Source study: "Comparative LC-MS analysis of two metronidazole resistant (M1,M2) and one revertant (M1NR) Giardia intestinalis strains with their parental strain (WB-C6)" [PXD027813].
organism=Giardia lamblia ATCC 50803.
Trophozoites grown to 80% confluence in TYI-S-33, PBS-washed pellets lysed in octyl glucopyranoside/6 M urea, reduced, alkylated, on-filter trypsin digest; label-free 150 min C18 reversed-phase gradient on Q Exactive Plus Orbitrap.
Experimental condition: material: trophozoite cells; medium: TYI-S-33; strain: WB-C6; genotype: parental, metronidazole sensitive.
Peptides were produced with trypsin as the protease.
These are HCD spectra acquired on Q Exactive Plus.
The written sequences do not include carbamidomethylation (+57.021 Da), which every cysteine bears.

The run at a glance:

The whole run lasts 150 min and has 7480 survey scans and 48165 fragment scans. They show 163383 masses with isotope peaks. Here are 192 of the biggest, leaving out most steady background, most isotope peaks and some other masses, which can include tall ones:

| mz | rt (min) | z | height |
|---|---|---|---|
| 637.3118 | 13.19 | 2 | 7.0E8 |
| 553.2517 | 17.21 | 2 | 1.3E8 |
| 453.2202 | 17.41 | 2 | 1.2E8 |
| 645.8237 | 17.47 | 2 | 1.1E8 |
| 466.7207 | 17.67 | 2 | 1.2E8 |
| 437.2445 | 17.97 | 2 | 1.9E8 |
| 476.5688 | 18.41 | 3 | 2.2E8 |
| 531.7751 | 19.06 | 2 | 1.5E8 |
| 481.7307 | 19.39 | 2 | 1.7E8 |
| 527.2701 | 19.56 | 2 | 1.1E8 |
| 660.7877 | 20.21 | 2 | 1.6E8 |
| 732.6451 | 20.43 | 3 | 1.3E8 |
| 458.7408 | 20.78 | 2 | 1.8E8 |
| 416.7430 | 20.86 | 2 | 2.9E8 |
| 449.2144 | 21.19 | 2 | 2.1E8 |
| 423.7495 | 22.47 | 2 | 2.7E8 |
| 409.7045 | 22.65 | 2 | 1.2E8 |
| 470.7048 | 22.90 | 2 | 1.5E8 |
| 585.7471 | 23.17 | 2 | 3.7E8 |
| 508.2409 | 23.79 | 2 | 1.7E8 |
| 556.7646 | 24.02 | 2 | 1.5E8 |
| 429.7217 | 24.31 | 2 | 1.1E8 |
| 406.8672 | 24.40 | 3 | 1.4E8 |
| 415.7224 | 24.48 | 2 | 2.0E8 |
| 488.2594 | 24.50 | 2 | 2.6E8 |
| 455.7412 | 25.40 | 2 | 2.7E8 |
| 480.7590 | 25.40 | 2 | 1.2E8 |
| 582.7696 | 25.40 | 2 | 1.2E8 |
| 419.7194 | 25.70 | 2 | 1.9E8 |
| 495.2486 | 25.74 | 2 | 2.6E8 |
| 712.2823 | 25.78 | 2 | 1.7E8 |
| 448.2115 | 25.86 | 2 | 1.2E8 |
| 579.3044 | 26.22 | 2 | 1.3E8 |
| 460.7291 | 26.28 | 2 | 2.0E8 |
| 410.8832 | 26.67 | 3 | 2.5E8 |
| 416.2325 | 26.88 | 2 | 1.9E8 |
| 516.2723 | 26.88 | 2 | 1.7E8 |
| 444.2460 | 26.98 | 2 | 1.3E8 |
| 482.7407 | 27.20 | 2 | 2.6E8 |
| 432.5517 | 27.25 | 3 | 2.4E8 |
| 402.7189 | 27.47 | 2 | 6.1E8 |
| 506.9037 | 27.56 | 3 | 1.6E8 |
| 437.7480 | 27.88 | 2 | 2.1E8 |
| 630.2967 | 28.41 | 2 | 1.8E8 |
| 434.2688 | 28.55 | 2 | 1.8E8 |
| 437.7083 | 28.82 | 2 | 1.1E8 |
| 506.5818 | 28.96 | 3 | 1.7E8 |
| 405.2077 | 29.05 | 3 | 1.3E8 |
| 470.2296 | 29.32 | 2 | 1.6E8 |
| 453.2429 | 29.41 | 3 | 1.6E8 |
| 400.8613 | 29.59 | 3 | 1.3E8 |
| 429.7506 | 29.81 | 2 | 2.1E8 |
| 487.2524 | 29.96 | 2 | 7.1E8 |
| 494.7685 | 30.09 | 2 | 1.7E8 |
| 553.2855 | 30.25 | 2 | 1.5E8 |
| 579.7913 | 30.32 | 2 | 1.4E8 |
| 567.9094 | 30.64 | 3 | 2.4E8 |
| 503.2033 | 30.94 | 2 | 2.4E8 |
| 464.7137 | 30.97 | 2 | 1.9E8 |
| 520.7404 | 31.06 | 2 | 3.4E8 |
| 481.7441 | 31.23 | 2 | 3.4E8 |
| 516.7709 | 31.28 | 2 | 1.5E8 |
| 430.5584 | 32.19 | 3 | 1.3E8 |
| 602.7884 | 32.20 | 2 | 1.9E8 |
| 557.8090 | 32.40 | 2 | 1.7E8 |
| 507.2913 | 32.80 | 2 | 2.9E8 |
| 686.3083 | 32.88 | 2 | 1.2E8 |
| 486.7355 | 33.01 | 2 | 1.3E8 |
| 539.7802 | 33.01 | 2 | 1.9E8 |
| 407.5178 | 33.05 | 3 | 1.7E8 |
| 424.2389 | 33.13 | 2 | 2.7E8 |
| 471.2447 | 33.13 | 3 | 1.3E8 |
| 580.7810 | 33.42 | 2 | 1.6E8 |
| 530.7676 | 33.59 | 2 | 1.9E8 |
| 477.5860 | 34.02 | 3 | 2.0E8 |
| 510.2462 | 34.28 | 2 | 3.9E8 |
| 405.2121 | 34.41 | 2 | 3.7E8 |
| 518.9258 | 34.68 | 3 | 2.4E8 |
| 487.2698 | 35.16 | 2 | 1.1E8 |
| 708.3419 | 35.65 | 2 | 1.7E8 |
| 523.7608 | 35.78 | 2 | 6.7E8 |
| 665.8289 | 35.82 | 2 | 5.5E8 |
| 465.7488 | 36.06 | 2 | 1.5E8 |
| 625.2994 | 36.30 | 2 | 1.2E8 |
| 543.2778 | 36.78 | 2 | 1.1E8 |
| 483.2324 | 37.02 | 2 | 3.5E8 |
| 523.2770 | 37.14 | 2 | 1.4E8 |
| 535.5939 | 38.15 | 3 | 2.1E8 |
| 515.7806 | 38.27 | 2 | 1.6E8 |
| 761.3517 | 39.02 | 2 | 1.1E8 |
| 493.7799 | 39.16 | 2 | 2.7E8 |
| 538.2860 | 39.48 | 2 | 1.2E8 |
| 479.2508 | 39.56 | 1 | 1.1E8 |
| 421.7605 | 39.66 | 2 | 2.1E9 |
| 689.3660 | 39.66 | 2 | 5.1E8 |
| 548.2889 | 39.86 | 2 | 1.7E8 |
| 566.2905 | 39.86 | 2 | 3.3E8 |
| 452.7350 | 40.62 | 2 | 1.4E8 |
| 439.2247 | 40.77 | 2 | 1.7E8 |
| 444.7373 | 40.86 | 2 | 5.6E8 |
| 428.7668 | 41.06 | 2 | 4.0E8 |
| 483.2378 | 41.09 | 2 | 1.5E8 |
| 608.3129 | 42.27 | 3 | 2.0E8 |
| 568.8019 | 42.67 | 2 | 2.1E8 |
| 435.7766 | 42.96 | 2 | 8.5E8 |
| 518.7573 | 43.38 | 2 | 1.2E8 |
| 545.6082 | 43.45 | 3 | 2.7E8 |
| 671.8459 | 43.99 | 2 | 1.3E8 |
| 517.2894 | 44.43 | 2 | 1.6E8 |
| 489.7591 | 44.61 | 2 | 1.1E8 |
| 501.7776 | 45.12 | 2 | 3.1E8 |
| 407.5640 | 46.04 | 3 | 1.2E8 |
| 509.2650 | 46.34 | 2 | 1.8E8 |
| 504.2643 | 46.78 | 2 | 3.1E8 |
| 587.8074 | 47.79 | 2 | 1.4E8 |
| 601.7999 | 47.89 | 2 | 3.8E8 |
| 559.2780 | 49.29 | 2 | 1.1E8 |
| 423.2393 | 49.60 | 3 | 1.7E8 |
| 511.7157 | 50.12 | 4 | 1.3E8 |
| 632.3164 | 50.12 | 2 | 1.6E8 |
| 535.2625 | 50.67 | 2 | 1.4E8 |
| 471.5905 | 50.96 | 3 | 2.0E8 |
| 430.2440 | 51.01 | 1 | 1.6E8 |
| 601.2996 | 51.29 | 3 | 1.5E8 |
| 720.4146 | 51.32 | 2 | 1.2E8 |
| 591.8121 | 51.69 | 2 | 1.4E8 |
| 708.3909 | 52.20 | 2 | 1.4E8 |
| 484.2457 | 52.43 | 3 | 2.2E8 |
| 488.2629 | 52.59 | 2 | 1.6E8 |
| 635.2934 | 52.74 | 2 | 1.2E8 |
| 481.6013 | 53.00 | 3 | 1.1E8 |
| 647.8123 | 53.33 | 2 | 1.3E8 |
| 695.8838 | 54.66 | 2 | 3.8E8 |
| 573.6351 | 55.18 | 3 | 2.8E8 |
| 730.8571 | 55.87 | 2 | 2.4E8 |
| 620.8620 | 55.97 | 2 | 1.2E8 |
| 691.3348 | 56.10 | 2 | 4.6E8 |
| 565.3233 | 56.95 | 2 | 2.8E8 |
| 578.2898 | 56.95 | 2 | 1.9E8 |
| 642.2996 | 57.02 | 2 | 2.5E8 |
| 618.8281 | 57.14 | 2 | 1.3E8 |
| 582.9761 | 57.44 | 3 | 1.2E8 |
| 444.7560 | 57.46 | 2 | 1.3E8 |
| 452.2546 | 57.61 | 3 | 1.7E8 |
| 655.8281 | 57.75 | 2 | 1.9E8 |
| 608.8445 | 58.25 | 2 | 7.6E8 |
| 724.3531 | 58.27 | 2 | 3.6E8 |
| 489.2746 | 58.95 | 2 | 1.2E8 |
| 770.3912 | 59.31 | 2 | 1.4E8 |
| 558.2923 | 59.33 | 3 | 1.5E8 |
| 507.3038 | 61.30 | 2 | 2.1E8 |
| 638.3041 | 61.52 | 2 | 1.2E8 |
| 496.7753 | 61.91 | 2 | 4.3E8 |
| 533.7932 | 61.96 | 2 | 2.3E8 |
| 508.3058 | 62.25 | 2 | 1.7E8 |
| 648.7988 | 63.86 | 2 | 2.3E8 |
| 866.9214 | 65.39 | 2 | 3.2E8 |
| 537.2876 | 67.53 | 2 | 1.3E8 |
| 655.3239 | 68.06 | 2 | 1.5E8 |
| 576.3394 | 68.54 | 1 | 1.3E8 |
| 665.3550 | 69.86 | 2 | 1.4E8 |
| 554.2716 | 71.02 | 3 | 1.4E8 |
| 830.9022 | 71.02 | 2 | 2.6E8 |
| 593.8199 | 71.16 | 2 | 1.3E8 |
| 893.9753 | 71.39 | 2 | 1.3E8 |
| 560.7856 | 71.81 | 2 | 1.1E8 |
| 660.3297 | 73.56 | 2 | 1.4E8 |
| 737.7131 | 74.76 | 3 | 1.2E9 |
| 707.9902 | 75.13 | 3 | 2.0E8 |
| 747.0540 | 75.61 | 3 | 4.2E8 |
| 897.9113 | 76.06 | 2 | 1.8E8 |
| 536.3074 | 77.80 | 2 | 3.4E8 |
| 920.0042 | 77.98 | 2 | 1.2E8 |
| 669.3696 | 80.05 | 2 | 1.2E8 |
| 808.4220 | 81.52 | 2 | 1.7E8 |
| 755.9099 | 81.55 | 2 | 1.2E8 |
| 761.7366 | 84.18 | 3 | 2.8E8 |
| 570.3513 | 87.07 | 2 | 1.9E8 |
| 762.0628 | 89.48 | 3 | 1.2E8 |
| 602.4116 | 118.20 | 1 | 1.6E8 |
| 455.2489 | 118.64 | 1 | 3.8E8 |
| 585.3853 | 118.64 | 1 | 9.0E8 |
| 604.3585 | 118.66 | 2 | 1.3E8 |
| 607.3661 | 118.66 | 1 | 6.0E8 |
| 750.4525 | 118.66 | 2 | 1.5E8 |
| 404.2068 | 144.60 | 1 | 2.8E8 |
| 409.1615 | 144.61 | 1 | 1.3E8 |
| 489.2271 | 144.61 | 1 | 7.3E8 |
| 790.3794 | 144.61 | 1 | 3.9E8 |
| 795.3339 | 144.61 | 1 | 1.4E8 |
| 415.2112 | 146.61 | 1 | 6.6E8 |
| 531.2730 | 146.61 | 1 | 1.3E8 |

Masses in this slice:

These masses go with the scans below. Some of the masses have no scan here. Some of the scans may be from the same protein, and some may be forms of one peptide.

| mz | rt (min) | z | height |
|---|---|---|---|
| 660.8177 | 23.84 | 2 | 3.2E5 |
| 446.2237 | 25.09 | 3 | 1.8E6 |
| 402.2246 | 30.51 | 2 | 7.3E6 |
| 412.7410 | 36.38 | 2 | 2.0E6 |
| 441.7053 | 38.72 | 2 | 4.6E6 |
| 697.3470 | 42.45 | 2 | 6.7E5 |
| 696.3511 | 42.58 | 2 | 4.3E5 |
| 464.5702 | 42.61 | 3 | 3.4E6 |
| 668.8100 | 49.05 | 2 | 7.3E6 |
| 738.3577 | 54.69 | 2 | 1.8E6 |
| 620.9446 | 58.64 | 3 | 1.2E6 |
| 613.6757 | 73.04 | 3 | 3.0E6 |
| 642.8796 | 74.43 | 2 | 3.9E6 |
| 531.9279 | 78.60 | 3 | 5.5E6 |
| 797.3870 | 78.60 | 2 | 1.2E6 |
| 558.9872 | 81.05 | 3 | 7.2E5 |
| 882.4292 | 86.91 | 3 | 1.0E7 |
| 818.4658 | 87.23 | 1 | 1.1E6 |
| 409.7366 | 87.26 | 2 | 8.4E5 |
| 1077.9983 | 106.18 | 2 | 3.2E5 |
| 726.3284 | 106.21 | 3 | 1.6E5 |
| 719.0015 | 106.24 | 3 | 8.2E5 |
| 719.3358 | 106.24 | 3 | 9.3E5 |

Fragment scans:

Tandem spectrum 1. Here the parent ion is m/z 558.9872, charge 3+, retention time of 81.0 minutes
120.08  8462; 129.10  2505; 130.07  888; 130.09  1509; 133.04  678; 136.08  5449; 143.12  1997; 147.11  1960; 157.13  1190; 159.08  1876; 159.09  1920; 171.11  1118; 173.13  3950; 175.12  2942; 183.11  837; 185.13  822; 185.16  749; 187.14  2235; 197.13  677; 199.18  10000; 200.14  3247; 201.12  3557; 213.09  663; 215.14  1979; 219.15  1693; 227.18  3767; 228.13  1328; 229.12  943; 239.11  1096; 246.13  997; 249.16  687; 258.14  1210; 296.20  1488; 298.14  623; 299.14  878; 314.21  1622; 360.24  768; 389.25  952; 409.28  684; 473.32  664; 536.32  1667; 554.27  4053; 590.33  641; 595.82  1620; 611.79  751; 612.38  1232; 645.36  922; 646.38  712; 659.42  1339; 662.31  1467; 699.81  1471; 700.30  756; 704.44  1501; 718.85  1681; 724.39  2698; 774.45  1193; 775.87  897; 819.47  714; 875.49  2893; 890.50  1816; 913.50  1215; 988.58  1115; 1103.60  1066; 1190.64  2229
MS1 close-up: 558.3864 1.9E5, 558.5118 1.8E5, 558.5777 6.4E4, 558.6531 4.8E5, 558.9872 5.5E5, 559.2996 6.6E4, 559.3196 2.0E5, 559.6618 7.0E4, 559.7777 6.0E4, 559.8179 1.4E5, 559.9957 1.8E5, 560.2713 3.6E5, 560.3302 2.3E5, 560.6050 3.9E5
Interpretation: IISAVSDLTDSVLGKR via the M+1 peak
Conf.: confident
Interpreted peaks: 175.12 y1 | 360.24 y3 | 473.32 y4 | 659.42 y6 | 774.45 y7 | 875.49 y8 | 988.58 y9 | 1103.60 y10 | 1190.64 y11 | 595.82 y11++ | 645.36 y12++ | 724.39 y14++ | 227.18 b2 | 314.21 b3 | 296.20 b3-H2O | 199.18 a2 | 258.14 internal-SAV

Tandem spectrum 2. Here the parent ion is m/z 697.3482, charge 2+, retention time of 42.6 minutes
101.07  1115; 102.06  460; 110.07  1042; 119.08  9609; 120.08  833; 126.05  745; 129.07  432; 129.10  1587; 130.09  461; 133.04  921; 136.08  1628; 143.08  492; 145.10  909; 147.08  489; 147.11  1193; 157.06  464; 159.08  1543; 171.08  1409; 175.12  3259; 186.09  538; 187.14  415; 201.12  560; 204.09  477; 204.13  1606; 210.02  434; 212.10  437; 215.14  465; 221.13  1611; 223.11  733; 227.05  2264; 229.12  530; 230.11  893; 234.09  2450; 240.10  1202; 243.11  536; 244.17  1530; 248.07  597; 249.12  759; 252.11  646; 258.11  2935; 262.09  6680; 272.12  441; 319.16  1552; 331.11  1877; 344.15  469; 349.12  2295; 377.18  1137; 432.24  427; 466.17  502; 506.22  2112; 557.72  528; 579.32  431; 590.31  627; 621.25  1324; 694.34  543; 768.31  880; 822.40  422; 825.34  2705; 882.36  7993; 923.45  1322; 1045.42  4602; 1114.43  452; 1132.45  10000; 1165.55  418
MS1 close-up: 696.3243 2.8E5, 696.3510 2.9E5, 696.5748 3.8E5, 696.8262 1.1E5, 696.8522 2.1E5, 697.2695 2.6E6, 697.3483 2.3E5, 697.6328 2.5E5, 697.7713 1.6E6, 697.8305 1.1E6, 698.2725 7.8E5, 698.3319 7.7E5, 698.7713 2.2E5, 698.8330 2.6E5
Interpretation: unassigned

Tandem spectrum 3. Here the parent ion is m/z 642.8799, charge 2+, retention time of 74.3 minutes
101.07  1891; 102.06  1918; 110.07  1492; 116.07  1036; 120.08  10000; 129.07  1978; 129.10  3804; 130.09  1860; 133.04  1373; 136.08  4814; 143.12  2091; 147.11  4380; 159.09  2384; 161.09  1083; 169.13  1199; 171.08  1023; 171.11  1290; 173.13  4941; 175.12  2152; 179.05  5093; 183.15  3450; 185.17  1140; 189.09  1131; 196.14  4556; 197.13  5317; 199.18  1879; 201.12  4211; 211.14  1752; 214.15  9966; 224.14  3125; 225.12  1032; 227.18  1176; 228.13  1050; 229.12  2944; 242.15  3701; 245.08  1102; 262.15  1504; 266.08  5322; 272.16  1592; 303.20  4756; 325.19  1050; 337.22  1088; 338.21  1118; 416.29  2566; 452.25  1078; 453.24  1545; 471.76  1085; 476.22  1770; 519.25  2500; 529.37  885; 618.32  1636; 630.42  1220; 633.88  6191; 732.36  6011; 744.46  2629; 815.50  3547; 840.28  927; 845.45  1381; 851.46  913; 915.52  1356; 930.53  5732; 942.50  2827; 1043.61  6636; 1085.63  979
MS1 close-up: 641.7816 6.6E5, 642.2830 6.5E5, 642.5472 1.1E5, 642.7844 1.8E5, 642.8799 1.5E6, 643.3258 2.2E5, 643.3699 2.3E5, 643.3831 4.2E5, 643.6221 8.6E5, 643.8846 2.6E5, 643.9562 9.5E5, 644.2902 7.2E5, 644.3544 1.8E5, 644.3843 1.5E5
Interpretation: QILDANTLIGVK
Conf.: confident
Interpreted peaks: 147.11 y1 | 303.20 y3 | 416.29 y4 | 529.37 y5 | 630.42 y6 | 744.46 y7 | 815.50 y8 | 930.53 y9 | 1043.61 y10 | 242.15 b2 | 129.10 y1-H2O | 130.09 y1-NH3 | 224.14 b2-H2O | 225.12 b2-NH3 | 337.22 b3-H2O | 338.21 b3-NH3 | 452.25 b4-H2O | 453.24 b4-NH3 | 851.46 b8-H2O | 101.07 a1 | 214.15 a2 | 633.88 precursor-H2O++

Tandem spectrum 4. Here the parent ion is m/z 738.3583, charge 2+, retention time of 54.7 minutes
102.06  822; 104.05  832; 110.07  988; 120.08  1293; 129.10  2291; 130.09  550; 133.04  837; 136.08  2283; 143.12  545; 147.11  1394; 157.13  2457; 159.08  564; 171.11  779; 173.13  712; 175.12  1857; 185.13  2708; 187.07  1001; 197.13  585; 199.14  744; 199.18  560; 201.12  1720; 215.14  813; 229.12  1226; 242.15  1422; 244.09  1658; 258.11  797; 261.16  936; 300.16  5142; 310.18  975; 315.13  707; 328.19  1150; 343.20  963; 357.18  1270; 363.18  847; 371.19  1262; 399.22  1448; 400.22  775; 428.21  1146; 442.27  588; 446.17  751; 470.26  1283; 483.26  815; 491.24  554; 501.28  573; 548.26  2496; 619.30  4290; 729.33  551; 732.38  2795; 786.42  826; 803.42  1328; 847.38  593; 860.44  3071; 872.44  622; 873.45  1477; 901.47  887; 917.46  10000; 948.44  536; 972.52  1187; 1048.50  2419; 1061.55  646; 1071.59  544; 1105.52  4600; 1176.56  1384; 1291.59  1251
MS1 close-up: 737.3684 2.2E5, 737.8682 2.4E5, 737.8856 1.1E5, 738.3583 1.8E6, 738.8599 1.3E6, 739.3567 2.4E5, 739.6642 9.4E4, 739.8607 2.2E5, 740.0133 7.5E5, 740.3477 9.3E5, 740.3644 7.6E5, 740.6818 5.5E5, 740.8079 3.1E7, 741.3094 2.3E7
Interpretation: LADAGMGGAIAGQGMR
Conf.: confident
Interpreted peaks: 175.12 y1 | 363.18 y3 | 491.24 y4 | 548.26 y5 | 619.30 y6 | 732.38 y7 | 803.42 y8 | 860.44 y9 | 917.46 y10 | 1048.50 y11 | 1105.52 y12 | 1176.56 y13 | 1291.59 y14 | 185.13 b2 | 300.16 b3 | 371.19 b4 | 428.21 b5 | 157.13 a2 | 343.20 a4 | 400.22 a5 | 159.08 internal-AD-CO | 187.07 internal-AD | 242.15 internal-GAI | 244.09 internal-DAG | 258.11 internal-ADA | 315.13 internal-ADAG | 104.05 Imm-M

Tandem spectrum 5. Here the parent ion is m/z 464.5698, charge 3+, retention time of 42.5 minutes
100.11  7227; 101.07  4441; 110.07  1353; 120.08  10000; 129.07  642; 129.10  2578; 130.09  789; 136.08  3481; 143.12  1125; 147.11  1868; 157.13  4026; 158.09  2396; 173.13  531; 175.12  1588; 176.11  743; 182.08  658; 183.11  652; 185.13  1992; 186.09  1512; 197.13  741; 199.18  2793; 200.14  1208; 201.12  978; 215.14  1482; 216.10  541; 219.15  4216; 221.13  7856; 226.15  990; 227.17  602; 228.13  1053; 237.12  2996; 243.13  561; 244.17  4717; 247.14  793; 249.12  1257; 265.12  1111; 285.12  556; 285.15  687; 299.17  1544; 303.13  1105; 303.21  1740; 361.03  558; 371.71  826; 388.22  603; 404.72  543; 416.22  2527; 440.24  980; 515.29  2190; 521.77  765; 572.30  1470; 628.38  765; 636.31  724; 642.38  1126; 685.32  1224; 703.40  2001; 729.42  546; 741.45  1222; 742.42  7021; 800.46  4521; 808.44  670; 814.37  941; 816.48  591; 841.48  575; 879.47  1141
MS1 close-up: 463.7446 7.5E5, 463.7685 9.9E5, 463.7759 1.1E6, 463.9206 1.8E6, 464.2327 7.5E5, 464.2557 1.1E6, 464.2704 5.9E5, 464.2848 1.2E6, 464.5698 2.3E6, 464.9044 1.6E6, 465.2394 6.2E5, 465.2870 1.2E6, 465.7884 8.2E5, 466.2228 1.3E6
Interpretation: TFTYAGHEQLPK
Conf.: confident
Interpreted peaks: 147.11 y1 | 244.17 y2 | 808.44 y7 | 404.72 y7++ | 879.47 y8 | 440.24 y8++ | 521.77 y9++ | 572.30 y10++ | 249.12 b2 | 129.10 y1-H2O | 130.09 y1-NH3 | 226.15 y2-H2O | 299.17 y5-NH3++ | 221.13 a2 | 101.07 Imm-Q | 110.07 Imm-H | 120.08 Imm-F | 136.08 Imm-Y

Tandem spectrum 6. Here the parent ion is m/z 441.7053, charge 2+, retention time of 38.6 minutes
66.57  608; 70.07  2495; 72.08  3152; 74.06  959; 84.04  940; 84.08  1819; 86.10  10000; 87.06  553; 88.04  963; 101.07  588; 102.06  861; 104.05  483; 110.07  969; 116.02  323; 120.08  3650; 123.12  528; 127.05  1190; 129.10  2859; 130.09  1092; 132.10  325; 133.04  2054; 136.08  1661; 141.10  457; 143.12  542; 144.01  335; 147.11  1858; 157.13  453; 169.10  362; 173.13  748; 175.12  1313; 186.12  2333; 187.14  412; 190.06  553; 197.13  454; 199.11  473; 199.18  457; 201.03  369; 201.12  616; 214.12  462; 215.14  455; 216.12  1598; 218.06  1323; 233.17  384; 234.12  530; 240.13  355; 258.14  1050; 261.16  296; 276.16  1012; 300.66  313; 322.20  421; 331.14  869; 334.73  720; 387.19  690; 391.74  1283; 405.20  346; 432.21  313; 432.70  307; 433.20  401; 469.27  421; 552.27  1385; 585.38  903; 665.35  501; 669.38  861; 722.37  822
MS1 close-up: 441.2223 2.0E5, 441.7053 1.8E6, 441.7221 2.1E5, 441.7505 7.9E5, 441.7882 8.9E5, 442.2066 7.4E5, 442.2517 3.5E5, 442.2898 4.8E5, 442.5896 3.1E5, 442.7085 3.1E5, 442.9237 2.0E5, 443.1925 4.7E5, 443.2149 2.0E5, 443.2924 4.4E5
Interpretation: CGLFEEK
Conf.: confident
Interpreted peaks: 147.11 y1 | 276.16 y2 | 405.20 y3 | 552.27 y4 | 665.35 y5 | 722.37 y6 | 218.06 b2 | 331.14 b3 | 129.10 y1-H2O | 130.09 y1-NH3 | 258.14 y2-H2O | 387.19 y3-H2O | 133.04 a1 | 190.06 a2 | 432.70 precursor-H2O++ | 233.17 internal-LF-CO | 261.16 internal-LF | 84.04 Imm-E-H2O | 84.08 Imm-K-NH3 | 86.10 Imm-L/I | 102.06 Imm-E | 120.08 Imm-F

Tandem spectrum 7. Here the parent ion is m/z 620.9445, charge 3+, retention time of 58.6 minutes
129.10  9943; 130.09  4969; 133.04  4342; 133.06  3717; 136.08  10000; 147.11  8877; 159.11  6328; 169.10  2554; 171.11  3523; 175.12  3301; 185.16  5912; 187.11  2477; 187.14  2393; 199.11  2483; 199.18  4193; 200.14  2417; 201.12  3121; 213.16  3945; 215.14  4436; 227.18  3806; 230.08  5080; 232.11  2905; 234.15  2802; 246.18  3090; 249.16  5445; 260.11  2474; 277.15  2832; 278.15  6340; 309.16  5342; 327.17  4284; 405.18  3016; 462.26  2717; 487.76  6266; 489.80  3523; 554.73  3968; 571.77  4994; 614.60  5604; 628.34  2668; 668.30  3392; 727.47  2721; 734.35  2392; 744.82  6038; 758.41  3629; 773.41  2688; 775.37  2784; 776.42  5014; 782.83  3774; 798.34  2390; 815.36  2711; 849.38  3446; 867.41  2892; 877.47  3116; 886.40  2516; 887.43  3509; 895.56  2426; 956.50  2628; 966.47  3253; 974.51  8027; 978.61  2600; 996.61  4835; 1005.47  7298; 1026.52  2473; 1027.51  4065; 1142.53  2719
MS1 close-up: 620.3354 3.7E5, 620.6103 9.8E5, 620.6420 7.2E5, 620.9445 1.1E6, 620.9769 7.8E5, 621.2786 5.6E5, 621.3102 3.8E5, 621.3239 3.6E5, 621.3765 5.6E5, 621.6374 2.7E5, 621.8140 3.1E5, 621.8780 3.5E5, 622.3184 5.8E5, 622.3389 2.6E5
Interpretation: QGSVCWHGVDINNDMK via the M+1 peak
Conf.: fairly confident
Interpreted peaks: 147.11 y1 | 278.15 y2 | 734.35 y6 | 849.38 y7 | 1005.47 y9 | 1142.53 y10 | 571.77 y10++ | 744.82 y12++ | 129.10 y1-H2O | 130.09 y1-NH3 | 554.73 b10-H2O++ | 668.30 b12-H2O++ | 782.83 b14-H2O++ | 614.60 precursor-H2O+++ | 133.04 Imm-C(cam)

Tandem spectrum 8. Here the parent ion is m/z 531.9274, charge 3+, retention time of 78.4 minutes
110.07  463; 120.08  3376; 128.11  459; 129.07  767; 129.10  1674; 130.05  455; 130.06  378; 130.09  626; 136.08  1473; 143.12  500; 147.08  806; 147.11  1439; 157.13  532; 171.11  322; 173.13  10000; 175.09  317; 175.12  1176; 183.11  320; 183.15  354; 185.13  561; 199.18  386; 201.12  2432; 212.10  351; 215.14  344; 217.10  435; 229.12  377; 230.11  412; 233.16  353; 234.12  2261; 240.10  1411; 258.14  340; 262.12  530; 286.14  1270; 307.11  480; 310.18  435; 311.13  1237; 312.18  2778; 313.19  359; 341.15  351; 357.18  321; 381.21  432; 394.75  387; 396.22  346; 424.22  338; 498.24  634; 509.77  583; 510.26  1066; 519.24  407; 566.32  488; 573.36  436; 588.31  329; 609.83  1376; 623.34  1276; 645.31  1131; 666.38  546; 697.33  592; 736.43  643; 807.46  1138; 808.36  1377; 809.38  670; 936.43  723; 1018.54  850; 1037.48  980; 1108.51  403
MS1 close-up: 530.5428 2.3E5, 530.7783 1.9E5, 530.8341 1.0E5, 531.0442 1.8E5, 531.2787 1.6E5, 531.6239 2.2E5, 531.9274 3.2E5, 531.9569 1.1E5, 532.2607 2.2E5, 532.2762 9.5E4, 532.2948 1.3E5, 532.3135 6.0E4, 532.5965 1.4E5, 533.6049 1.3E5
Interpretation: SIGDLATQYFADHR
Conf.: confident
Interpreted peaks: 175.12 y1 | 312.18 y2 | 498.24 y4 | 645.31 y5 | 936.43 y7 | 1037.48 y8 | 519.24 y8++ | 1108.51 y9 | 697.33 y12++ | 201.12 b2 | 258.14 b3 | 183.11 b2-H2O | 173.13 a2 | 143.12 internal-IG-CO | 157.13 internal-LA-CO | 171.11 internal-IG | 185.13 internal-LA | 212.10 internal-TQ-H2O | 229.12 internal-DL | 230.11 internal-TQ | 286.14 internal-IGD | 357.18 internal-GDLA | 110.07 Imm-H | 120.08 Imm-F | 136.08 Imm-Y

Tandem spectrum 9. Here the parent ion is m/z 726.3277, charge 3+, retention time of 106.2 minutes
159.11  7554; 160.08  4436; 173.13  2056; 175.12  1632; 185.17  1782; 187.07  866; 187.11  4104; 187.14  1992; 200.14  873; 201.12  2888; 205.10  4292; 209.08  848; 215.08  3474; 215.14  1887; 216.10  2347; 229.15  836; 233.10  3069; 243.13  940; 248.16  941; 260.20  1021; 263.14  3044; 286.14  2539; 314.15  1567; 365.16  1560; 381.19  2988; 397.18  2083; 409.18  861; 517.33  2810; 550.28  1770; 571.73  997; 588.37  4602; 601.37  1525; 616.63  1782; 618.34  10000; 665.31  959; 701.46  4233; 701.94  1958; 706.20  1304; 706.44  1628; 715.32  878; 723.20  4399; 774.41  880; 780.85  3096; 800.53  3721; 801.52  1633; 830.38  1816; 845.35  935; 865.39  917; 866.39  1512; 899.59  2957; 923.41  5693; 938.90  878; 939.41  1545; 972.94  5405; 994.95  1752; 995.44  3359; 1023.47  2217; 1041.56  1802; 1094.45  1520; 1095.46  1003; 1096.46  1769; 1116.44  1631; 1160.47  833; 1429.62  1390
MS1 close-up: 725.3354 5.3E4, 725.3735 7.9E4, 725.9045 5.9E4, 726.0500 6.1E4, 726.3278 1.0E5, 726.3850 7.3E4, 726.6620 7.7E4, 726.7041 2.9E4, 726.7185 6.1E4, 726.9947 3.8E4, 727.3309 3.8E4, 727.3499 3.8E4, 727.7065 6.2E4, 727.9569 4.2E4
Interpretation: MTVDAVMSLIDDAQDQTSSK with a sodium ion in place of a proton (+21.982 Da); the site is not settled
Conf.: fairly confident
Interpreted peaks: 550.28 y5 | 665.31 y6 | 397.18 y7++ | 1116.44 y10 | 1429.62 y13 | 715.32 y13++ | 780.85 y14++ | 830.38 y15++ | 923.41 y17++ | 972.94 y18++ | 1023.47 y19++ | 233.10 b2 | 215.08 b2-H2O | 314.15 b3-H2O | 205.10 a2 | 286.14 internal-VDA

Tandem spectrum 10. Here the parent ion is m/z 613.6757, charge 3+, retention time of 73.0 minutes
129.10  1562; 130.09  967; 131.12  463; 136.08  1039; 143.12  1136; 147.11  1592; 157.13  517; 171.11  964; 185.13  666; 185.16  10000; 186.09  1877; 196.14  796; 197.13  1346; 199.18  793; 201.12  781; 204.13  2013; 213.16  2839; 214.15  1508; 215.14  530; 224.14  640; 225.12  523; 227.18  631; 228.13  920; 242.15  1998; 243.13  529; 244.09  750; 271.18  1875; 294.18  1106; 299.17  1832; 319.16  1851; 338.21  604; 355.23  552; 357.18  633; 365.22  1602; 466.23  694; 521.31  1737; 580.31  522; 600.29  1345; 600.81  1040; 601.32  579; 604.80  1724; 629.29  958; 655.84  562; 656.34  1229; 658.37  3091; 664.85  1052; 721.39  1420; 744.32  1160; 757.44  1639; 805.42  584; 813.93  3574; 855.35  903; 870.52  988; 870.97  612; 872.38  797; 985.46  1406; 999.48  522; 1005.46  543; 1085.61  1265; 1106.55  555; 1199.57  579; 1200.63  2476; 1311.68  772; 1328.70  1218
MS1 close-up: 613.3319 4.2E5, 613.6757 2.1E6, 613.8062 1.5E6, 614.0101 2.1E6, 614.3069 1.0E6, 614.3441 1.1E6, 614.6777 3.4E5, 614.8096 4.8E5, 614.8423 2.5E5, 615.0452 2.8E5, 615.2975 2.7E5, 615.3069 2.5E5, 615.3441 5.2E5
Interpretation: VLGGALQDSQLVHGVAFK
Conf.: confident
Interpreted peaks: 147.11 y1 | 294.18 y2 | 365.22 y3 | 521.31 y5 | 658.37 y6 | 757.44 y7 | 870.52 y8 | 1085.61 y10 | 1200.63 y11 | 1328.70 y12 | 664.85 y12++ | 721.39 y13++ | 813.93 y16++ | 213.16 b2 | 129.10 y1-H2O | 130.09 y1-NH3 | 1311.68 y12-NH3 | 655.84 y12-H2O++ | 656.34 y12-NH3++ | 805.42 y16-NH3++ | 185.16 a2 | 143.12 internal-LG-CO | 157.13 internal-AL-CO | 171.11 internal-LG | 185.13 internal-AL | 186.09 internal-GGA | 214.15 internal-LQ-CO | 228.13 internal-LGG | 242.15 internal-LQ | 244.09 internal-QD | 299.17 internal-LGGA | 357.18 internal-LQD

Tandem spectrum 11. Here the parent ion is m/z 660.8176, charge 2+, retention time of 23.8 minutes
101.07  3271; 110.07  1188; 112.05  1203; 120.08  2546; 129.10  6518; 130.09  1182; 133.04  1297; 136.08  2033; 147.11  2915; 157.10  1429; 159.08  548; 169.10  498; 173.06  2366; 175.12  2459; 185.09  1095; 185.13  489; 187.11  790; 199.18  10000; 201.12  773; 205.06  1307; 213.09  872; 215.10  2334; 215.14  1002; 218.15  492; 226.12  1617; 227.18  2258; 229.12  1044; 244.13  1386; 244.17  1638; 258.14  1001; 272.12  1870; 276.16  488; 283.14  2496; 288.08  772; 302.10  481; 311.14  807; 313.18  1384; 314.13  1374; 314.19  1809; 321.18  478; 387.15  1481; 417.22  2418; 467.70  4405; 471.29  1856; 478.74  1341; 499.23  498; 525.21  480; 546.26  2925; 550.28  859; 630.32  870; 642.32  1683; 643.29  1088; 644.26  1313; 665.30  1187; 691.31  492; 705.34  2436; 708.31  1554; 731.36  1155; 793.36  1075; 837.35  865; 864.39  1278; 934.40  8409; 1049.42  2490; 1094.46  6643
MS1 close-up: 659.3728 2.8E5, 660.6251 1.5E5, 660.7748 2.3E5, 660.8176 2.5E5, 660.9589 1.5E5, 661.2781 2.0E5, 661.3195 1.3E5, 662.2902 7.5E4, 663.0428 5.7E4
Interpretation: LIDDAQDQTSSK
Conf.: confident
Interpreted peaks: 147.11 y1 | 321.18 y3 | 550.28 y5 | 665.30 y6 | 793.36 y7 | 864.39 y8 | 1094.46 y10 | 227.18 b2 | 129.10 y1-H2O | 130.09 y1-NH3 | 199.18 a2 | 302.10 internal-DDA | 101.07 Imm-Q

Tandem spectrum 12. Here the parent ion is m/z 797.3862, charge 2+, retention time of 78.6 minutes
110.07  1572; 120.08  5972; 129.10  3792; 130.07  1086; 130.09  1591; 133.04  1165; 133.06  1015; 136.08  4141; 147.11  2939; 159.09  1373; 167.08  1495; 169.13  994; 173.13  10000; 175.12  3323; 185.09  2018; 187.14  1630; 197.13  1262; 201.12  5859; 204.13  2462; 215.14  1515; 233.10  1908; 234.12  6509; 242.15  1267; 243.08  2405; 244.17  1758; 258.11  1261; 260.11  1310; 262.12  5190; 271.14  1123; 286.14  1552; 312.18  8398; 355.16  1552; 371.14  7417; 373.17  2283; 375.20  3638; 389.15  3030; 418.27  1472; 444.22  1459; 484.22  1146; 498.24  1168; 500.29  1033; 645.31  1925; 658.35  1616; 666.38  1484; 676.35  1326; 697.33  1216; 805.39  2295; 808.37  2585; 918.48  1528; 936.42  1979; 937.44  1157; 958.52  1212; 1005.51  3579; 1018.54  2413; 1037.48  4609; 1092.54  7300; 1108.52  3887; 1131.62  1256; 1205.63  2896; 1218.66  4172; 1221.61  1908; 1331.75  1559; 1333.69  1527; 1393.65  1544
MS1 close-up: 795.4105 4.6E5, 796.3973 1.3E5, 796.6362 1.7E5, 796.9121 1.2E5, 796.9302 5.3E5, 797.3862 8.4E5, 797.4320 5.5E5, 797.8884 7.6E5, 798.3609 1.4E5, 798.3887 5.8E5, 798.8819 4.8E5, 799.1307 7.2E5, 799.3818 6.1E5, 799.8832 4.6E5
The same neutral mass as scan 8, in a different charge state and at about the same time. The peaks in common include scan 8's y1, y2, y4, y5, y7, y8, y9 and y12++.
Interpretation: SIGDLATQYFADHR
Conf.: confident
Interpreted peaks: 175.12 y1 | 312.18 y2 | 498.24 y4 | 645.31 y5 | 808.37 y6 | 936.42 y7 | 1037.48 y8 | 1108.52 y9 | 1221.61 y10 | 1393.65 y12 | 697.33 y12++ | 201.12 b2 | 373.17 b4 | 658.35 b7 | 355.16 b4-H2O | 173.13 a2 | 286.14 internal-IGD | 110.07 Imm-H | 120.08 Imm-F | 136.08 Imm-Y

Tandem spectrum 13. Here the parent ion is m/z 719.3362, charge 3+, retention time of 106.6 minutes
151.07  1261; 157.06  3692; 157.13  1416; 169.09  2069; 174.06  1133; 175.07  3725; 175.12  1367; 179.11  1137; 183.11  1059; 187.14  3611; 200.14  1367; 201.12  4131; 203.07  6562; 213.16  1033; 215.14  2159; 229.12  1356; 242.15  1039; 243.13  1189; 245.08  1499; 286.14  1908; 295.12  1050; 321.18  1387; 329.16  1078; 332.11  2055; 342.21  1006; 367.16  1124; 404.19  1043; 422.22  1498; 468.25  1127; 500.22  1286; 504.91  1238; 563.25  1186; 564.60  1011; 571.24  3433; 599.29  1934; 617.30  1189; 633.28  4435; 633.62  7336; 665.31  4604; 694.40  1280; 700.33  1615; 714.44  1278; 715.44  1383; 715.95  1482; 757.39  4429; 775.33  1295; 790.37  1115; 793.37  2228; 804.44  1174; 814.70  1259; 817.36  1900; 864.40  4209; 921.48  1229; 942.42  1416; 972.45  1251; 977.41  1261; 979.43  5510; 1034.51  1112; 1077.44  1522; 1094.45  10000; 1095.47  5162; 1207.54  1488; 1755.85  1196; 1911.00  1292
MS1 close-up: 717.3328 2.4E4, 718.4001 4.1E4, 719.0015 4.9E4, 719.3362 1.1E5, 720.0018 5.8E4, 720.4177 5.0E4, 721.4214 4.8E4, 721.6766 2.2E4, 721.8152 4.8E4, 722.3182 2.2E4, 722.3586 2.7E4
Interpretation: MTVDAVMSLIDDAQDQTSSK via the M+1 peak
Conf.: fairly confident
Interpreted peaks: 321.18 y3 | 422.22 y4 | 665.31 y6 | 793.37 y7 | 864.40 y8 | 979.43 y9 | 1094.45 y10 | 1207.54 y11 | 617.30 b6 | 1077.44 y10-NH3 | 500.22 b5-H2O | 599.29 b6-H2O | 817.36 b8-H2O | 286.14 internal-VDA

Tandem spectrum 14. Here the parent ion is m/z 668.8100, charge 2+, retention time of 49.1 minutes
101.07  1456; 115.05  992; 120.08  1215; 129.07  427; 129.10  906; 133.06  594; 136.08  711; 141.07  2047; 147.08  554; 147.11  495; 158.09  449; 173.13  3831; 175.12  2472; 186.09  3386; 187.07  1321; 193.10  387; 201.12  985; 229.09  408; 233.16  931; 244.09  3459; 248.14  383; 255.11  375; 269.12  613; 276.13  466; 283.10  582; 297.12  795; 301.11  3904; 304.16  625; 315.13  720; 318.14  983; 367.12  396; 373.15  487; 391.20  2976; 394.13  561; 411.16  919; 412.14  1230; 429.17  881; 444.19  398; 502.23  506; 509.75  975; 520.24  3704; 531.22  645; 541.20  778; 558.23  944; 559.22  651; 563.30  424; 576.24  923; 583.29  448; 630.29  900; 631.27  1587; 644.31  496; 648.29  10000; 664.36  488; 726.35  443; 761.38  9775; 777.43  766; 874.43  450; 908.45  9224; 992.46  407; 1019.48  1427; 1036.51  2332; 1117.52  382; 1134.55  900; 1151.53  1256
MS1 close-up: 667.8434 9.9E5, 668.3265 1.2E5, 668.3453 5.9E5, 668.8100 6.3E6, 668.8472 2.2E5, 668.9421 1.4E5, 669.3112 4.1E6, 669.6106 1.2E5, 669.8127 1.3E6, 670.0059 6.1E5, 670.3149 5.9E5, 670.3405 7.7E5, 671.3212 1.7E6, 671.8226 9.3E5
Interpretation: GGADQFIQESER
Conf.: confident
Interpreted peaks: 175.12 y1 | 304.16 y2 | 391.20 y3 | 520.24 y4 | 648.29 y5 | 761.38 y6 | 908.45 y7 | 1036.51 y8 | 1151.53 y9 | 115.05 b2 | 186.09 b3 | 301.11 b4 | 429.17 b5 | 576.24 b6 | 502.23 y4-H2O | 630.29 y5-H2O | 631.27 y5-NH3 | 1019.48 y8-NH3 | 509.75 y8-H2O++ | 283.10 b4-H2O | 411.16 b5-H2O | 412.14 b5-NH3 | 558.23 b6-H2O | 559.22 b6-NH3 | 158.09 a3 | 129.07 internal-GA | 187.07 internal-AD | 244.09 internal-DQ | 248.14 internal-QF-CO | 276.13 internal-QF | 315.13 internal-ADQ | 101.07 Imm-Q | 120.08 Imm-F

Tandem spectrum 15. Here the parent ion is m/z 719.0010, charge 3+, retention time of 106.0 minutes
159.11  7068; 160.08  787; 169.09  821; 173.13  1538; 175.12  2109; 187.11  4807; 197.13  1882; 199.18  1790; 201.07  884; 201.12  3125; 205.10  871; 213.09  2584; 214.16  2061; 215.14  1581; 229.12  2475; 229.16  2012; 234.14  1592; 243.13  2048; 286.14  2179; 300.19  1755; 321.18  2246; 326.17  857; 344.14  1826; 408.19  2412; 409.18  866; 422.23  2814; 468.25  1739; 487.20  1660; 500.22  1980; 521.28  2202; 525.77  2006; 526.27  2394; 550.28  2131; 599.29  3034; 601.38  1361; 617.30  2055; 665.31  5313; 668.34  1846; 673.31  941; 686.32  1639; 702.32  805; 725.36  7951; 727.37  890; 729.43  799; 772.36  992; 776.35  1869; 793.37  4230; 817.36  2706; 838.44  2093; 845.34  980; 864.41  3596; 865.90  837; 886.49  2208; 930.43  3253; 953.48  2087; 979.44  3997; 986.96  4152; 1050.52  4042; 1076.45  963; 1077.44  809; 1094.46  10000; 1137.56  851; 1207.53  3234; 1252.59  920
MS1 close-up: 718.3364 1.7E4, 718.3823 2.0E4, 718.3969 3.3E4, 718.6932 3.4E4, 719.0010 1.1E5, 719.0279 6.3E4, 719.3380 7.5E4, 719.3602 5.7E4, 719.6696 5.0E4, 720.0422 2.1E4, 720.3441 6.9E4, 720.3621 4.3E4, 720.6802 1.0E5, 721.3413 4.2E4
Against scan 9, this peptide measures about 21.98 Da lighter. The peaks in common include scan 9's y5 and y6. Moved by the same mass: that scan's y10 to 1094.46.
Interpretation: MTVDAVMSLIDDAQDQTSSK
Conf.: confident
Interpreted peaks: 234.14 y2 | 321.18 y3 | 422.23 y4 | 550.28 y5 | 665.31 y6 | 793.37 y7 | 864.41 y8 | 979.44 y9 | 1094.46 y10 | 1207.53 y11 | 617.30 b6 | 776.35 y7-NH3 | 1076.45 y10-H2O | 1077.44 y10-NH3 | 500.22 b5-H2O | 599.29 b6-H2O | 817.36 b8-H2O | 930.43 b9-H2O | 205.10 a2 | 286.14 internal-VDA | 344.14 internal-IDD

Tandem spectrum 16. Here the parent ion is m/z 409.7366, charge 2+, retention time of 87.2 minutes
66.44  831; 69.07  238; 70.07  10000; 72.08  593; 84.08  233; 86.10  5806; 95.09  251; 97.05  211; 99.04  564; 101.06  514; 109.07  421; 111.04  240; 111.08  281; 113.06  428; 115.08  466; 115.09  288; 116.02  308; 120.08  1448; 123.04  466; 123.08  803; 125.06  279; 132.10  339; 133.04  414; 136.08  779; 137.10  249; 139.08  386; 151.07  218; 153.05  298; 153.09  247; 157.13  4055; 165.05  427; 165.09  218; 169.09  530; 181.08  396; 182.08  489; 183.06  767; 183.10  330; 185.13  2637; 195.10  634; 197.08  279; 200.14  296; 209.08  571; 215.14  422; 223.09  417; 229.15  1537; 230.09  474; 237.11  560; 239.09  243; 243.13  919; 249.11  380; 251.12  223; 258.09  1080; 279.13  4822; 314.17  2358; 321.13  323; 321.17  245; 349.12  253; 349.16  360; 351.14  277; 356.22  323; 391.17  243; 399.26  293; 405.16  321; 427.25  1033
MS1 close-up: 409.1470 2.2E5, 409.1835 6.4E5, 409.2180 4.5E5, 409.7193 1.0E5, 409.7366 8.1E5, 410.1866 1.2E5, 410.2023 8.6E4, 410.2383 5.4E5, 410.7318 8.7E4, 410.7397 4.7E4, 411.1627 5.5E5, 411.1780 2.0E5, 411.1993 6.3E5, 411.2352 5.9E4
Interpretation: ALEIIPY
Conf.: fairly confident
Interpreted peaks: 182.08 y1 | 279.13 y2 | 185.13 b2 | 314.17 b3 | 427.25 b4 | 157.13 a2 | 399.26 a4 | 215.14 internal-LE-CO | 243.13 internal-LE | 356.22 internal-LEI | 70.07 Imm-P | 86.10 Imm-L/I | 136.08 Imm-Y

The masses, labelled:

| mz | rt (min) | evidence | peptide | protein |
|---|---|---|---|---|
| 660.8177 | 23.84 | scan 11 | LIDDAQDQTSSK | T-complex protein 1 subunit eta (A8BBI5) |
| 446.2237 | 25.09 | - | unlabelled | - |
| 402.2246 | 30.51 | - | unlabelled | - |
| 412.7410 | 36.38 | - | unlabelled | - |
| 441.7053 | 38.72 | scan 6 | CGLFEEK | T-complex protein 1 subunit eta (A8BBI5) |
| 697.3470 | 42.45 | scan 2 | unlabelled | - |
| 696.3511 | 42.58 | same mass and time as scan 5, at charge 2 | TFTYAGHEQLPK | T-complex protein 1 subunit eta (A8BBI5) |
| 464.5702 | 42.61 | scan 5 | TFTYAGHEQLPK | T-complex protein 1 subunit eta (A8BBI5) |
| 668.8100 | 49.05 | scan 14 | GGADQFIQESER | T-complex protein 1 subunit eta (A8BBI5) |
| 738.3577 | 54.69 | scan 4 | LADAGMGGAIAGQGMR | T-complex protein 1 subunit eta (A8BBI5) |
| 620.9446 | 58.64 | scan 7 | QGSVCWHGVDINNDMK via the M+1 peak | T-complex protein 1 subunit eta (A8BBI5) |
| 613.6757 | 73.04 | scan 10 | VLGGALQDSQLVHGVAFK | T-complex protein 1 subunit eta (A8BBI5) |
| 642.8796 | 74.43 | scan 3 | QILDANTLIGVK | T-complex protein 1 subunit eta (A8BBI5) |
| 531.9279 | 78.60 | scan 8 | SIGDLATQYFADHR | T-complex protein 1 subunit eta (A8BBI5) |
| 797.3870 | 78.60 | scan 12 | SIGDLATQYFADHR | T-complex protein 1 subunit eta (A8BBI5) |
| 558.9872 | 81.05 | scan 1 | IISAVSDLTDSVLGKR via the M+1 peak | T-complex protein 1 subunit eta (A8BBI5) |
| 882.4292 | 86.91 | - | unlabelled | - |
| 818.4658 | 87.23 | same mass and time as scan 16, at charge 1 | ALEIIPY | T-complex protein 1 subunit eta (A8BBI5) |
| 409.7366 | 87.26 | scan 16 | ALEIIPY | T-complex protein 1 subunit eta (A8BBI5) |
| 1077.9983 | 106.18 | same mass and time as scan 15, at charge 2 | MTVDAVMSLIDDAQDQTSSK | T-complex protein 1 subunit eta (A8BBI5) |
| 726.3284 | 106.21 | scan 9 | MTVDAVMSLIDDAQDQTSSK + a sodium ion in place of a proton (+21.982 Da) (site open) | T-complex protein 1 subunit eta (A8BBI5) |
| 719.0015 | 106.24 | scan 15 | MTVDAVMSLIDDAQDQTSSK | T-complex protein 1 subunit eta (A8BBI5) |
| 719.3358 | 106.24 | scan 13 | MTVDAVMSLIDDAQDQTSSK via the M+1 peak | T-complex protein 1 subunit eta (A8BBI5) |

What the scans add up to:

- Scans 1, 3, 4, 5, 6, 7, 8, 9, 10, 11, 12, 13, 14, 15 and 16: 12 peptides of T-complex protein 1 subunit eta (GL50803_0016124, A8BBI5). These scans cover residues 189-220, 222-239, 241-252, 316-329, 352-374, 399-410, 464-470, 497-512 and 572-587 of its 595 residues.